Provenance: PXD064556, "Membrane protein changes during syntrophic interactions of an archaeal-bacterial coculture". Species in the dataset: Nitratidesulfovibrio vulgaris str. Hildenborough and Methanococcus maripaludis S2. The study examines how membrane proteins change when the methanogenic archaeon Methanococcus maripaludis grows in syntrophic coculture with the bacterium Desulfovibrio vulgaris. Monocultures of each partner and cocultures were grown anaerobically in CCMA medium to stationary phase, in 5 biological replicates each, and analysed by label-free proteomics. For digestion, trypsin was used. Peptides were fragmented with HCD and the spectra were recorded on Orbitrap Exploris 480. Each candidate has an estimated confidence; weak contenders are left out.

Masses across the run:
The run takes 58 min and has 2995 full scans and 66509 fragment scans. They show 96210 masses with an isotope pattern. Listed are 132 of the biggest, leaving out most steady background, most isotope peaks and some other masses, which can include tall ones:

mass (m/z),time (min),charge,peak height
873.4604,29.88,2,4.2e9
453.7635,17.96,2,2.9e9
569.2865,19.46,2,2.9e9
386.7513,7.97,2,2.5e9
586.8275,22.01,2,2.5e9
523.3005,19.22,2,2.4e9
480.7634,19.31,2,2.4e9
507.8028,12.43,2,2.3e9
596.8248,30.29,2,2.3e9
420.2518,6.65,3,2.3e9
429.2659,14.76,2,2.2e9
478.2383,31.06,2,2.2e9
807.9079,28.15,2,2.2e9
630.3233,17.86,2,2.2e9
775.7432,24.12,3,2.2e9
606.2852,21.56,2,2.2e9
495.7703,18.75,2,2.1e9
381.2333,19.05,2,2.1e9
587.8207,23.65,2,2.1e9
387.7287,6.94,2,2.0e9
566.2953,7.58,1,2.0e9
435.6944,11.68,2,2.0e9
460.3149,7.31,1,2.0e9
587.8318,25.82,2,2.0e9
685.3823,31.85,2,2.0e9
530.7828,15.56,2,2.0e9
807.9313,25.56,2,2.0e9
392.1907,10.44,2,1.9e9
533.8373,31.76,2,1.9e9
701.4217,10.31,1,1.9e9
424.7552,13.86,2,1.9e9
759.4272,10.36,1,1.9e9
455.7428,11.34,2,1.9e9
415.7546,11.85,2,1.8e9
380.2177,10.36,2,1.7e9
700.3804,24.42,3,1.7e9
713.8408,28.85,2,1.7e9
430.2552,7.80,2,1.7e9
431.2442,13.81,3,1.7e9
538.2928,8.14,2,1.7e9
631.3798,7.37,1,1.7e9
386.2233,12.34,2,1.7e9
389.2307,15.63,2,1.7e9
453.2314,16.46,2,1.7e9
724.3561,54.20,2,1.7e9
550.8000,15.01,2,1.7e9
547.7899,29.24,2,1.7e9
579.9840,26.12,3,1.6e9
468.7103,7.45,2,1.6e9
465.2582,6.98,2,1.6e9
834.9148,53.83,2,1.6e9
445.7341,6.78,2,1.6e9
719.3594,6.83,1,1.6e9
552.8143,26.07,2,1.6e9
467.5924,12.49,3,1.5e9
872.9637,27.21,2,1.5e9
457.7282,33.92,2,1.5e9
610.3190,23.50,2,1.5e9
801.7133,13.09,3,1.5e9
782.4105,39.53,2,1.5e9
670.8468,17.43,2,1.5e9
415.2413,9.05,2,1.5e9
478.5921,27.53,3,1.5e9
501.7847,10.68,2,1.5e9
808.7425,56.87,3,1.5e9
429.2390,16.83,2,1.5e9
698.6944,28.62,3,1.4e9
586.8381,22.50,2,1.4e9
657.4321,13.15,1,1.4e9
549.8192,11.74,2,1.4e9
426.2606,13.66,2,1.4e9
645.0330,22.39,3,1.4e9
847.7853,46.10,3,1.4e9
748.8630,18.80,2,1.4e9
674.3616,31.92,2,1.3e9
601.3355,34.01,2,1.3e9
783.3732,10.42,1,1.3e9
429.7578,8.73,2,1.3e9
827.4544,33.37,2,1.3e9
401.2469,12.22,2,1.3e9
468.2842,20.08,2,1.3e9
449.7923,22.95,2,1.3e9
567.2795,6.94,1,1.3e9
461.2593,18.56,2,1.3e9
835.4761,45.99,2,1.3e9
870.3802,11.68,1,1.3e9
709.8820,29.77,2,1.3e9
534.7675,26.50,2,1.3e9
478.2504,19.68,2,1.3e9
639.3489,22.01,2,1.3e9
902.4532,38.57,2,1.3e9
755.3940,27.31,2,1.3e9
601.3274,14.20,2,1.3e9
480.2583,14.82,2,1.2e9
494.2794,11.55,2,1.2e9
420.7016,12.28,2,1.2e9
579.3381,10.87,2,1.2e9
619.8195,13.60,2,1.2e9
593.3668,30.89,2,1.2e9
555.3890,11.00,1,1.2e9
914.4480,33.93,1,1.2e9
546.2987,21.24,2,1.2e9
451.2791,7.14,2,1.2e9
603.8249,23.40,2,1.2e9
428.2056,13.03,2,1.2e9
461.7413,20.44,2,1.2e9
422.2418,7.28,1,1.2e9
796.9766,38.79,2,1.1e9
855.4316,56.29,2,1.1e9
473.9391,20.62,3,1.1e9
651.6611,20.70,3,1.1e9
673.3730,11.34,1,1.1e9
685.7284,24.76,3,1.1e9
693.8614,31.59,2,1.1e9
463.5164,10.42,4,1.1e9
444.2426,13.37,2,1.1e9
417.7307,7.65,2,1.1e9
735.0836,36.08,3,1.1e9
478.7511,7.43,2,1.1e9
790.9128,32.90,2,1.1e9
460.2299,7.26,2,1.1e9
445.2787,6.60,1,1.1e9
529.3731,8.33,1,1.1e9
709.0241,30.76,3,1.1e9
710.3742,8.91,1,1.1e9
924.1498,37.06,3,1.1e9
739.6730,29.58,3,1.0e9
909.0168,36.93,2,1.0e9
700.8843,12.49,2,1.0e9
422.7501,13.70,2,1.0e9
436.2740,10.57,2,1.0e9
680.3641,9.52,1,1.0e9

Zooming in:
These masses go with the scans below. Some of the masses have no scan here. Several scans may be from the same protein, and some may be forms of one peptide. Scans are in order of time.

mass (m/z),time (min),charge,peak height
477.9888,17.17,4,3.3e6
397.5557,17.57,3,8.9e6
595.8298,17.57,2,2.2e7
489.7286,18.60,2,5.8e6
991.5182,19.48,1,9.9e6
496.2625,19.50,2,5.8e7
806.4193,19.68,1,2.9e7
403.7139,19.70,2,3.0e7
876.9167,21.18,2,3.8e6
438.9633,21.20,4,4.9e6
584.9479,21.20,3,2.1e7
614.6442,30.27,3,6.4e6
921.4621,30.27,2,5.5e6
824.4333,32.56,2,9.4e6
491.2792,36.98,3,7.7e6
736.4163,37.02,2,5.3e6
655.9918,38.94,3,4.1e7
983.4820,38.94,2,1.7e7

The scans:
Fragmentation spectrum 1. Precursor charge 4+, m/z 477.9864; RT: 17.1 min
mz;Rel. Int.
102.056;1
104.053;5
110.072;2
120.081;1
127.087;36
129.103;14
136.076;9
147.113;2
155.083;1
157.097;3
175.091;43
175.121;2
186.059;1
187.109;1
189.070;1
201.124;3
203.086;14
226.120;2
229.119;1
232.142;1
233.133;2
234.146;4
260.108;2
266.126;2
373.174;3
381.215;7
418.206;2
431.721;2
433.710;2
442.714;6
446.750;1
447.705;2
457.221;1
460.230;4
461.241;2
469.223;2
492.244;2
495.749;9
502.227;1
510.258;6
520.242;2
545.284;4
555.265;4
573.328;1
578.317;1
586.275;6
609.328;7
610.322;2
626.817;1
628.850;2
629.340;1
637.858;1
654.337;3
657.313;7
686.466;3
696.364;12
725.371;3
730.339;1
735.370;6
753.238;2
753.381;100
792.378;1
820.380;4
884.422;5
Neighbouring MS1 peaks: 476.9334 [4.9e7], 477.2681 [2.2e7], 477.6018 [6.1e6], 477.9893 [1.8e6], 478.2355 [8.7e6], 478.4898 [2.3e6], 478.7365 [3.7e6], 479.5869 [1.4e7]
Matched peaks:
y1 +R: 175.12
y2 +G: 232.14
y4 +GE: 418.21
y5 +H: 555.27
y6 +V: 654.34
y7 +A: 725.37
y8++ +H: 431.72
y11++ +VAG: 545.28
y12++ +Y: 626.82
b5: 586.28
b6 +A: 657.31
b7 +Y: 820.38
b8++ +V: 460.23
b9++ +A: 495.75
imm. E: 102.06
imm. H: 110.07
imm. Y: 136.08
Assignment: RAGWDAYVAGHAVHGEGR - almost certain
From: 7-cyano-7-deazaguanine synthase (queC, Q728E4, Nitratidesulfovibrio vulgaris)

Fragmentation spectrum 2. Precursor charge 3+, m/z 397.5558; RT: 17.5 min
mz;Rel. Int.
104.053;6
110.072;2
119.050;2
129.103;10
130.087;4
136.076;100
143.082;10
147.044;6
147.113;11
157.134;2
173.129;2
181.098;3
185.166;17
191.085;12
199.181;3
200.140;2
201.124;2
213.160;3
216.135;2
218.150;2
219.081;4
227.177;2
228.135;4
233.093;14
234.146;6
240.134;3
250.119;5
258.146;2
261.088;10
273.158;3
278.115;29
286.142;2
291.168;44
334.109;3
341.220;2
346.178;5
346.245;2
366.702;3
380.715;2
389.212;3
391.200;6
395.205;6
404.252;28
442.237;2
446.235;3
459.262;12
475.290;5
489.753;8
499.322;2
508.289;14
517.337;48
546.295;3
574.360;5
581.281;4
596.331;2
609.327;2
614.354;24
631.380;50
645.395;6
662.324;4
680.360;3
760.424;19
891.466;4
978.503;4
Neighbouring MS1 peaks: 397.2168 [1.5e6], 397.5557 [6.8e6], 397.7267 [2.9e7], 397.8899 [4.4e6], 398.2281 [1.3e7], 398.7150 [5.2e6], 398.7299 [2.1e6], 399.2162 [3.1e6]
Matched peaks:
y1 +K: 147.11
y2 +A: 218.15
y3 +K: 346.25
y4 +E: 475.29
y5 +V: 574.36
y6 +A: 645.40
y7 +D: 760.42
y7++: 380.72
y8 +M: 891.47
y8++: 446.24
y9 +S: 978.50
y9++: 489.75
y10++ +L: 546.30
b2 +VL: 213.16
y1-H2O: 129.10
y1-NH3: 130.09
y2-H2O: 200.14
y2-NH3: 201.12
a2: 185.17
imm. M: 104.05
Assignment: VLSMDAVEKAK - almost certain
From: Transketolase (tkt, Q728S3, Nitratidesulfovibrio vulgaris)
Apparently also in the isolation window: YNLIGSK, 2+, precursor 397.73. Ions: y2 234.15, b2 278.12, y3 291.17, b3 391.20, y4 404.25, y5 517.34, y6 631.38

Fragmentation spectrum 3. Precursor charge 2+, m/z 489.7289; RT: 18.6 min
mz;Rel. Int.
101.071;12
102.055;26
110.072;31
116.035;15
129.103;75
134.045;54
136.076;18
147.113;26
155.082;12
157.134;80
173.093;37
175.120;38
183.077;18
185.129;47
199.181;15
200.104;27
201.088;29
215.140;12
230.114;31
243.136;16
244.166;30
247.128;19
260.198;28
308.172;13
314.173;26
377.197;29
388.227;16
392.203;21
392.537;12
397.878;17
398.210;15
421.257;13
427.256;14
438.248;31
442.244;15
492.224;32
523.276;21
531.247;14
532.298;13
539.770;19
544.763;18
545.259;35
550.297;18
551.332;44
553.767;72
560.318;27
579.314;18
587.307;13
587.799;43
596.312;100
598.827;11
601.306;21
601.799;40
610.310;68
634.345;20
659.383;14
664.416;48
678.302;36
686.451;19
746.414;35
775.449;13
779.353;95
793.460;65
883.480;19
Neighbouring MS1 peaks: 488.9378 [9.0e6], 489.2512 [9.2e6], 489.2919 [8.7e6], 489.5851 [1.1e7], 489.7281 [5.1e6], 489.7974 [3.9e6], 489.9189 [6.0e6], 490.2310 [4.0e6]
Matched peaks:
y1 +R: 175.12
y3 +MA: 377.20
y4 +D: 492.22
y5 +W: 678.30
y6 +T: 779.35
b2 +AQ: 200.10
b2-NH3: 183.08
imm. Q: 101.07
Assignment: AQTWDMAR - highly likely
From: 7-cyano-7-deazaguanine synthase (queC, Q728E4, Nitratidesulfovibrio vulgaris)
Apparently also in the isolation window: ALELLGHPK, 2+, precursor 489.29. Ions: y1 147.11, b2 185.13, y2 244.17, b3 314.17, b4 427.26, y4 438.25, y5 551.33, y6 664.42, y7 793.46

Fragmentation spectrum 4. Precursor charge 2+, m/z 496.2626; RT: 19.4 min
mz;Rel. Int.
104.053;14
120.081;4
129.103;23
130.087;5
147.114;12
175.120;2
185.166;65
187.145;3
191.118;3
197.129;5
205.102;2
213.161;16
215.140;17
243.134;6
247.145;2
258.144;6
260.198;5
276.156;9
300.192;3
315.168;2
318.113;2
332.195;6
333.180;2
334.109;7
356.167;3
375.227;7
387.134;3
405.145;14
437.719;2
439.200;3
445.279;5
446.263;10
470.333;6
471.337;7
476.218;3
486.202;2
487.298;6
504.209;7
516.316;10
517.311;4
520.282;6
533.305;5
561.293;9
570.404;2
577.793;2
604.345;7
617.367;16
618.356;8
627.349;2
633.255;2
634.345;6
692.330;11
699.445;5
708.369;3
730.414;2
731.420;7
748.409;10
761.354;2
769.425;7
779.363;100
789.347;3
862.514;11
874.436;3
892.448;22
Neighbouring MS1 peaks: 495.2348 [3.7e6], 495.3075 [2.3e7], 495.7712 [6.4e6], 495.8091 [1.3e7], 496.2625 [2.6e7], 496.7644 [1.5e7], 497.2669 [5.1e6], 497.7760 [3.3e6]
Compared with scan 2, the neutral mass is about 199.13 Da lighter. The peaks in common include scan 2's b2 and y1. Moved by the same mass: scan 2's y4 to 276.16 (y2 here), y5 to 375.23 (y3 here), y6 to 446.26 (y4 here), y7 to 561.29 (y5 here), y8 to 692.33 (y6 here).
Matched peaks:
y1 +K: 147.11
y2 +E: 276.16
y3 +V: 375.23
y4 +A: 446.26
y5 +D: 561.29
y6 +M: 692.33
y7 +S: 779.36
y8 +L: 892.45
b2 +VL: 213.16
b3 +S: 300.19
y1-H2O: 129.10
y1-NH3: 130.09
y2-H2O: 258.14
y7-H2O: 761.35
y8-H2O: 874.44
y8-H2O++: 437.72
a2: 185.17
internal-MDA: 318.11
internal-SMD: 334.11
internal-SMDA: 405.15
imm. M: 104.05
Assignment: VLSMDAVEK - almost certain
From: Transketolase (tkt, Q728S3, Nitratidesulfovibrio vulgaris)
Apparently also in the isolation window: ELMTAINAK, 2+, precursor 495.77. Ions: b2 243.13, y3 332.20, y4 445.28, y5 516.32, y6 617.37, y7 748.41

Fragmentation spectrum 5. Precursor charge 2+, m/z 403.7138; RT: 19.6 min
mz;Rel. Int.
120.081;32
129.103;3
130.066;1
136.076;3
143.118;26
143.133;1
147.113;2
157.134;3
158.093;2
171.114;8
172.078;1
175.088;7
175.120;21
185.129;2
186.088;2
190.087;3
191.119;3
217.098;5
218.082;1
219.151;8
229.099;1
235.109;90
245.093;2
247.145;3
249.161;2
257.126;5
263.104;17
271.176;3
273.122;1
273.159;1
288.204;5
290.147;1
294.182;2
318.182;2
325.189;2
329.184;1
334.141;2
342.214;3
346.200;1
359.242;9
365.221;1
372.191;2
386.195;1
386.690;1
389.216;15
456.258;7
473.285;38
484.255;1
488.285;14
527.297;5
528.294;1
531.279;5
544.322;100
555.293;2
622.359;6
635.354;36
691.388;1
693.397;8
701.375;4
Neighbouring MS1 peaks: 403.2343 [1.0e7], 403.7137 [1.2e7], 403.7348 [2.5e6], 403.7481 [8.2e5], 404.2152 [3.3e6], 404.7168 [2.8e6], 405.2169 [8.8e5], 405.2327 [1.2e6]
Matched peaks:
y1 +R: 175.12
y2 +I: 288.20
y3 +A: 359.24
y4 +N: 473.29
y5 +A: 544.32
y6 +F: 691.39
y6++: 346.20
b2 +DF: 263.10
b3 +A: 334.14
y1-NH3: 158.09
y2-NH3: 271.18
y3-NH3: 342.21
y4-NH3: 456.26
y5-NH3: 527.30
b2-H2O: 245.09
a2: 235.11
internal-AN: 186.09
internal-ANA: 257.13
imm. F: 120.08
Assignment: DFANAIR - almost certain
From: Transketolase (tkt, Q728S3, Nitratidesulfovibrio vulgaris)
Apparently also in the isolation window: IAGSIAFK, 2+, precursor 403.75. Ions: y1 147.11, b2 185.13, y2 294.18, b4 329.18, y3 365.22, y6 622.36, y7 693.40

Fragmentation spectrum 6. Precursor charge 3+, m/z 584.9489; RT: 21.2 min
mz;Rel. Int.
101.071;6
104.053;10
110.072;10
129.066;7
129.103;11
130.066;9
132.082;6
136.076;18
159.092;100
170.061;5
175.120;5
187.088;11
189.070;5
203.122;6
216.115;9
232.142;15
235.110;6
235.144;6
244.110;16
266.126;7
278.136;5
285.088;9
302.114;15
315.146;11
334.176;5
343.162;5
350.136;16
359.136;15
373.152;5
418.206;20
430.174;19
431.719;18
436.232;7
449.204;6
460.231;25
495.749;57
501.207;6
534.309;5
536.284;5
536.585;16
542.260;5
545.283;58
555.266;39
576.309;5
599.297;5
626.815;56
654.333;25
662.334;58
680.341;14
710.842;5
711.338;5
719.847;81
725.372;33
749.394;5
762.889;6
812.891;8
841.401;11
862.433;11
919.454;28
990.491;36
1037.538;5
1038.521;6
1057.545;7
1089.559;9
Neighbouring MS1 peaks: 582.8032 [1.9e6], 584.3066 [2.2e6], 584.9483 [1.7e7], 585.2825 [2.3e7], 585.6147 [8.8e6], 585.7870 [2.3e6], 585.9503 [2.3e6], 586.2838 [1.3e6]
Relative to scan 1, this peptide measures about 156.09 Da lighter. Recurring here: that scan's y2, y4, y5, y6, y7, y8++, y11++ and y12++. Shifted by that mass: that scan's b5 to 430.17 (b4 here).
Matched peaks:
y1 +R: 175.12
y2 +G: 232.14
y4 +GE: 418.21
y5 +H: 555.27
y5++: 278.14
y6 +V: 654.33
y7 +A: 725.37
y8 +H: 862.43
y8++: 431.72
y9 +G: 919.45
y9++: 460.23
y10 +A: 990.49
y10++: 495.75
y11 +V: 1089.56
y11++: 545.28
y12++ +Y: 626.82
y13++ +A: 662.33
y14++ +D: 719.85
y15++ +W: 812.89
y15+++: 542.26
y16++ +G: 841.40
b2 +AG: 129.07
b3 +W: 315.15
b4 +D: 430.17
b5 +A: 501.21
y14-H2O++: 710.84
y14-NH3++: 711.34
a2: 101.07
internal-GW-CO: 216.12
internal-AY: 235.11
internal-GW: 244.11
internal-AGH: 266.13
internal-WD: 302.11
internal-AYV: 334.18
internal-DAY: 350.14
internal-GWD: 359.14
internal-WDA: 373.15
internal-DAYV: 449.20
imm. H: 110.07
imm. Y: 136.08
imm. W: 159.09
Assignment: AGWDAYVAGHAVHGEGR - almost certain
From: 7-cyano-7-deazaguanine synthase (queC, Q728E4, Nitratidesulfovibrio vulgaris)

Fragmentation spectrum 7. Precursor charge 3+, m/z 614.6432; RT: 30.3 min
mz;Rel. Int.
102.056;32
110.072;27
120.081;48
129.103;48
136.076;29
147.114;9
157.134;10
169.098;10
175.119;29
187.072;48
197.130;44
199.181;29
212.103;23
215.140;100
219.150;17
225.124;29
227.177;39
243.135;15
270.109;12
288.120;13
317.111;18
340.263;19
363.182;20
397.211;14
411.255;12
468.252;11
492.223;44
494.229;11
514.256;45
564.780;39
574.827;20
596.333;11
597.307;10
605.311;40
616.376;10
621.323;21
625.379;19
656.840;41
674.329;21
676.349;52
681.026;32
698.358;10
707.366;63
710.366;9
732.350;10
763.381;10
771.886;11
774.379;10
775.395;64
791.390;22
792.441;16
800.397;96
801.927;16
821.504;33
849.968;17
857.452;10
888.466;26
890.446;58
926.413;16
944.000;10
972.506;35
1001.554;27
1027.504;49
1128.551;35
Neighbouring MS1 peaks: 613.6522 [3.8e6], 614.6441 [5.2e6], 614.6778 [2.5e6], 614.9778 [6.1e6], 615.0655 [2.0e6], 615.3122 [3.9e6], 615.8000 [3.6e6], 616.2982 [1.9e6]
Matched peaks:
y1 +R: 175.12
y3 +MG: 363.18
y4 +E: 492.22
y5 +I: 605.31
y6 +A: 676.35
y8 +DV: 890.45
y9 +H: 1027.50
y9++: 514.26
y10 +T: 1128.55
y10++: 564.78
y11++ +L: 621.32
y12++ +A: 656.84
y13++ +T: 707.37
y14++ +E: 771.89
y15++ +G: 800.40
b2 +EL: 243.14
y13-H2O++: 698.36
y14-NH3++: 763.38
y15-H2O++: 791.39
b2-H2O: 225.12
a1: 102.06
a2: 215.14
internal-GE: 187.07
internal-GET-H2O: 270.11
internal-GET: 288.12
imm. H: 110.07
Assignment: ELGETALTHDVAIEMGR - almost certain
From: 7-cyano-7-deazaguanine synthase (queC, Q728E4, Nitratidesulfovibrio vulgaris)

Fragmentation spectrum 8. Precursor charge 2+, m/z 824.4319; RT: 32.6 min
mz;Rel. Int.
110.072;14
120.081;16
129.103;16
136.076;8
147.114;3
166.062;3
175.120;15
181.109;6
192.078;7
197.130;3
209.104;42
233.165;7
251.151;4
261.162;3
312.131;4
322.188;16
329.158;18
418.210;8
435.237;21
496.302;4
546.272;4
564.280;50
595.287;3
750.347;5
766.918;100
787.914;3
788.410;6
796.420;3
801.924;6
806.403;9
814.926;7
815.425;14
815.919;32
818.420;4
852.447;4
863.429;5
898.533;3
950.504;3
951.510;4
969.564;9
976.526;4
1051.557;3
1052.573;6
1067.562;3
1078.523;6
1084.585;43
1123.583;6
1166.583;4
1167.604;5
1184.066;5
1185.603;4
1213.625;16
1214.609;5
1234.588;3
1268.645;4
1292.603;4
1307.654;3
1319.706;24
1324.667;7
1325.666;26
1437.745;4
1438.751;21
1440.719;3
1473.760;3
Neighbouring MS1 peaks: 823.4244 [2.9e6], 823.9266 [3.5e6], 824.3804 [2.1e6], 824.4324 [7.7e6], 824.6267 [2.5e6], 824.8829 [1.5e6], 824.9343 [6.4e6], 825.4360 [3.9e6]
Matched peaks:
y1 +R: 175.12
y8: 950.50
y9 +T: 1051.56
y10 +D: 1166.58
y13 +LGT: 1437.75
y14++ +H: 787.91
b2 +AH: 209.10
b3 +L: 322.19
b6 +GTD: 595.29
b13: 1324.67
y12-NH3: 1307.65
a2: 181.11
imm. H: 110.07
imm. F: 120.08
y14++ iso1: 788.41
y8 iso1: 951.51
b13 iso1: 1325.67
y13 iso1: 1438.75
Assignment: AHLGTDTVVEMGLFR as its M+2 isotope - almost certain
From: 7-cyano-7-deazaguanine synthase (queC, Q728E4, Nitratidesulfovibrio vulgaris)

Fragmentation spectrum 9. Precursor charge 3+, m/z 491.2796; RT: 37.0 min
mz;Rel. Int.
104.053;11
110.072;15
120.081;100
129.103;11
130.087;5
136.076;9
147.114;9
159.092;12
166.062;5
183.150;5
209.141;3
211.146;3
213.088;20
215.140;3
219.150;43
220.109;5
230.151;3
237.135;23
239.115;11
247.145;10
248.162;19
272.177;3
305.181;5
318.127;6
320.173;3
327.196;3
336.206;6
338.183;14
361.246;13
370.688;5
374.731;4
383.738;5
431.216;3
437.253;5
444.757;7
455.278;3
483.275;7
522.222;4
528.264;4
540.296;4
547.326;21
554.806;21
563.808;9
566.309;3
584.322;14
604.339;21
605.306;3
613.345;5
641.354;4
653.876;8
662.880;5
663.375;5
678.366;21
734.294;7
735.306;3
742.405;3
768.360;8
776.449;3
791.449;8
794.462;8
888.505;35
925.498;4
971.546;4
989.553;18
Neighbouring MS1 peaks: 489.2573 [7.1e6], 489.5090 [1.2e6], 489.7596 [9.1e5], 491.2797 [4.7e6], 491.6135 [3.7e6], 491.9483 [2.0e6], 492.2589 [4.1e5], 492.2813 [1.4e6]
Matched peaks:
y1 +K: 147.11
y2 +T: 248.16
y3 +L: 361.25
y4 +W: 547.33
y5 +M: 678.37
y6 +L: 791.45
y7 +P: 888.51
y7++: 444.76
y8 +T: 989.55
y9++ +H: 563.81
y10++ +V: 613.35
y11++ +V: 662.88
b2 +FV: 247.15
b4 +VH: 483.28
b5 +T: 584.32
b7 +PL: 794.46
b8 +M: 925.50
y1-H2O: 129.10
y1-NH3: 130.09
y2-H2O: 230.15
y8-H2O: 971.55
y9-H2O++: 554.81
y10-H2O++: 604.34
y11-H2O++: 653.88
b5-H2O: 566.31
b7-H2O: 776.45
a2: 219.15
a4: 455.28
internal-PL-CO: 183.15
internal-VH-CO: 209.14
internal-PL: 211.15
internal-LT: 215.14
internal-VH: 237.14
internal-HT: 239.12
internal-MW: 318.13
internal-VHT-H2O: 320.17
internal-VVH: 336.21
internal-VHT: 338.18
internal-LMW: 431.22
internal-VVHT: 437.25
internal-PLMW: 528.26
internal-PLMWL: 641.35
internal-PLMWLT: 742.41
imm. M: 104.05
imm. H: 110.07
imm. F: 120.08
imm. W: 159.09
Assignment: FVVHTPLMWLTK - almost certain
From: 7-cyano-7-deazaguanine synthase (queC, Q728E4, Nitratidesulfovibrio vulgaris)

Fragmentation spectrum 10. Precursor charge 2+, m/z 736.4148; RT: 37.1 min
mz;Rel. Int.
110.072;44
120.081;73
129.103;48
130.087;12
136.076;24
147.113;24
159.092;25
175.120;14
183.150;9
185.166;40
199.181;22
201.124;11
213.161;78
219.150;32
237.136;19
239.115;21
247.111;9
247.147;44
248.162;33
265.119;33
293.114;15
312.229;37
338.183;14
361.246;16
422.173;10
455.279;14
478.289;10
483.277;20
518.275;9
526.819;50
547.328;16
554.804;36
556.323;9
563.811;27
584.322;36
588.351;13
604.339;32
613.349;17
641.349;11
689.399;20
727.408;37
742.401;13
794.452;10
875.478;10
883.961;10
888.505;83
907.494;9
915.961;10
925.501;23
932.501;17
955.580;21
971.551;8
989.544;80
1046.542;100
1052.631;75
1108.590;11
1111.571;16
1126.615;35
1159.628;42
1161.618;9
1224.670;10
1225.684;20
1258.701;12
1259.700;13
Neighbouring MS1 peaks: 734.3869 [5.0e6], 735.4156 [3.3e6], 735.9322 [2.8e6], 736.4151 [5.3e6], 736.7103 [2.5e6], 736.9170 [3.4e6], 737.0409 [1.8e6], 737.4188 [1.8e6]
The same neutral mass as scan 9, in a different charge state and at about the same time. Recurring here: that scan's b8, y1, y2, y3, y4, y7, y9++ and y10++.
Matched peaks:
y1 +K: 147.11
y2 +T: 248.16
y3 +L: 361.25
y4 +W: 547.33
y7 +PLM: 888.51
y9 +HT: 1126.62
y9++: 563.81
y10 +V: 1225.68
y10++: 613.35
b2 +FV: 247.15
b4 +VH: 483.28
b5 +T: 584.32
b8 +PLM: 925.50
b9 +W: 1111.57
b10 +L: 1224.67
y1-H2O: 129.10
y1-NH3: 130.09
y8-H2O: 971.55
y9-H2O++: 554.80
y10-H2O++: 604.34
b8-H2O: 907.49
a2: 219.15
a4: 455.28
a5: 556.32
precursor-H2O++: 727.41
internal-VH: 237.14
internal-HT: 239.12
internal-VHT: 338.18
internal-PLMWL: 641.35
internal-PLMWLT: 742.40
imm. H: 110.07
imm. F: 120.08
imm. W: 159.09
Assignment: FVVHTPLMWLTK - almost certain
From: 7-cyano-7-deazaguanine synthase (queC, Q728E4, Nitratidesulfovibrio vulgaris)
Apparently also in the isolation window: VLVLGGGWTGLTAAR, 2+, precursor 735.93. Ions: y1 175.12, b2 213.16, b3 312.23, y6 588.35, y7 689.40, y8 875.48, y9 932.50, y11 1046.54, y12 1159.63, y13 1258.70

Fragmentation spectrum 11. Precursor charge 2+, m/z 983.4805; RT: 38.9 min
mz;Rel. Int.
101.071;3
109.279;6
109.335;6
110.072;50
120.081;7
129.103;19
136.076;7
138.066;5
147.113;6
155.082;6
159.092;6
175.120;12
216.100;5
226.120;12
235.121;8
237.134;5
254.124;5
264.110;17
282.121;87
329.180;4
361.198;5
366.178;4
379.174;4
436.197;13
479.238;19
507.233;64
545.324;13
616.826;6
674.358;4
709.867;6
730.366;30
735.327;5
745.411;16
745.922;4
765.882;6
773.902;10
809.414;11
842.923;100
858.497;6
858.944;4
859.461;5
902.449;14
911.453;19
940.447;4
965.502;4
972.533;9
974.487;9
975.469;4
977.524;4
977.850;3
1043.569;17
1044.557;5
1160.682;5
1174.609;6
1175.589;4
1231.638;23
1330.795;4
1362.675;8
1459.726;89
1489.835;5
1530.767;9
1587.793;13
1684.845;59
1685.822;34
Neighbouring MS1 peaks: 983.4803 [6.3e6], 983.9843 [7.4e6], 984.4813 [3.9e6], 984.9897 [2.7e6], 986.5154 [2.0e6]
Matched peaks:
y1 +R: 175.12
y2 +W: 361.20
y4 +AL: 545.32
y5 +E: 674.36
y6 +A: 745.41
y7 +I: 858.50
y8 +N: 972.53
y9 +A: 1043.57
y10 +M: 1174.61
y11 +G: 1231.64
y12 +M: 1362.68
y13 +P: 1459.73
y13++: 730.37
y14 +A: 1530.77
y14++: 765.88
y15 +G: 1587.79
y16 +P: 1684.85
y16++: 842.92
y17++ +H: 911.45
b3 +SGH: 282.12
b4 +P: 379.17
b5 +G: 436.20
b6 +A: 507.23
b8 +PM: 735.33
y17-H2O++: 902.45
b3-H2O: 264.11
a3: 254.12
a6: 479.24
internal-PG: 155.08
internal-PGA: 226.12
internal-HP: 235.12
imm. H: 110.07
imm. W: 159.09
Assignment: SGHPGAPMGMANIAEALWR - almost certain
From: Transketolase (tkt, Q728S3, Nitratidesulfovibrio vulgaris)

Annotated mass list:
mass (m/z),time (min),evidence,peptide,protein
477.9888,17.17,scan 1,RAGWDAYVAGHAVHGEGR,queC
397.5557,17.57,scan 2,VLSMDAVEKAK,tkt
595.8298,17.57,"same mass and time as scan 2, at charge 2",VLSMDAVEKAK,tkt
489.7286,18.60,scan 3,AQTWDMAR,queC
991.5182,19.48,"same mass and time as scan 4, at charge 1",VLSMDAVEK,tkt
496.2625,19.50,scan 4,VLSMDAVEK,tkt
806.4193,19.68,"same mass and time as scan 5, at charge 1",DFANAIR,tkt
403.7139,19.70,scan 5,DFANAIR,tkt
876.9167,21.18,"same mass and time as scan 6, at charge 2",AGWDAYVAGHAVHGEGR,queC
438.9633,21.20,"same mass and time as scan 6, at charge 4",AGWDAYVAGHAVHGEGR,queC
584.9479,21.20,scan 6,AGWDAYVAGHAVHGEGR,queC
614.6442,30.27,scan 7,ELGETALTHDVAIEMGR,queC
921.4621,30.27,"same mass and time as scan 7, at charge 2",ELGETALTHDVAIEMGR,queC
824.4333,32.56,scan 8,AHLGTDTVVEMGLFR as its M+2 isotope,queC
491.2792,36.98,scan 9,FVVHTPLMWLTK,queC
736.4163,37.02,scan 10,FVVHTPLMWLTK,queC
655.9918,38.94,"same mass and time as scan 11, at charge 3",SGHPGAPMGMANIAEALWR,tkt
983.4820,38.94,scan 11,SGHPGAPMGMANIAEALWR,tkt

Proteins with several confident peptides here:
- Scans 1, 3, 6, 7, 8, 9 and 10: 6 peptides of 7-cyano-7-deazaguanine synthase (queC, Q728E4, Nitratidesulfovibrio vulgaris). These scans cover residues 66-97, 163-182 and 225-242 of its 242 residues.
- Scans 2, 4, 5 and 11: 4 peptides of Transketolase (tkt, Q728S3, Nitratidesulfovibrio vulgaris). These scans cover residues 6-42 of its 664 residues.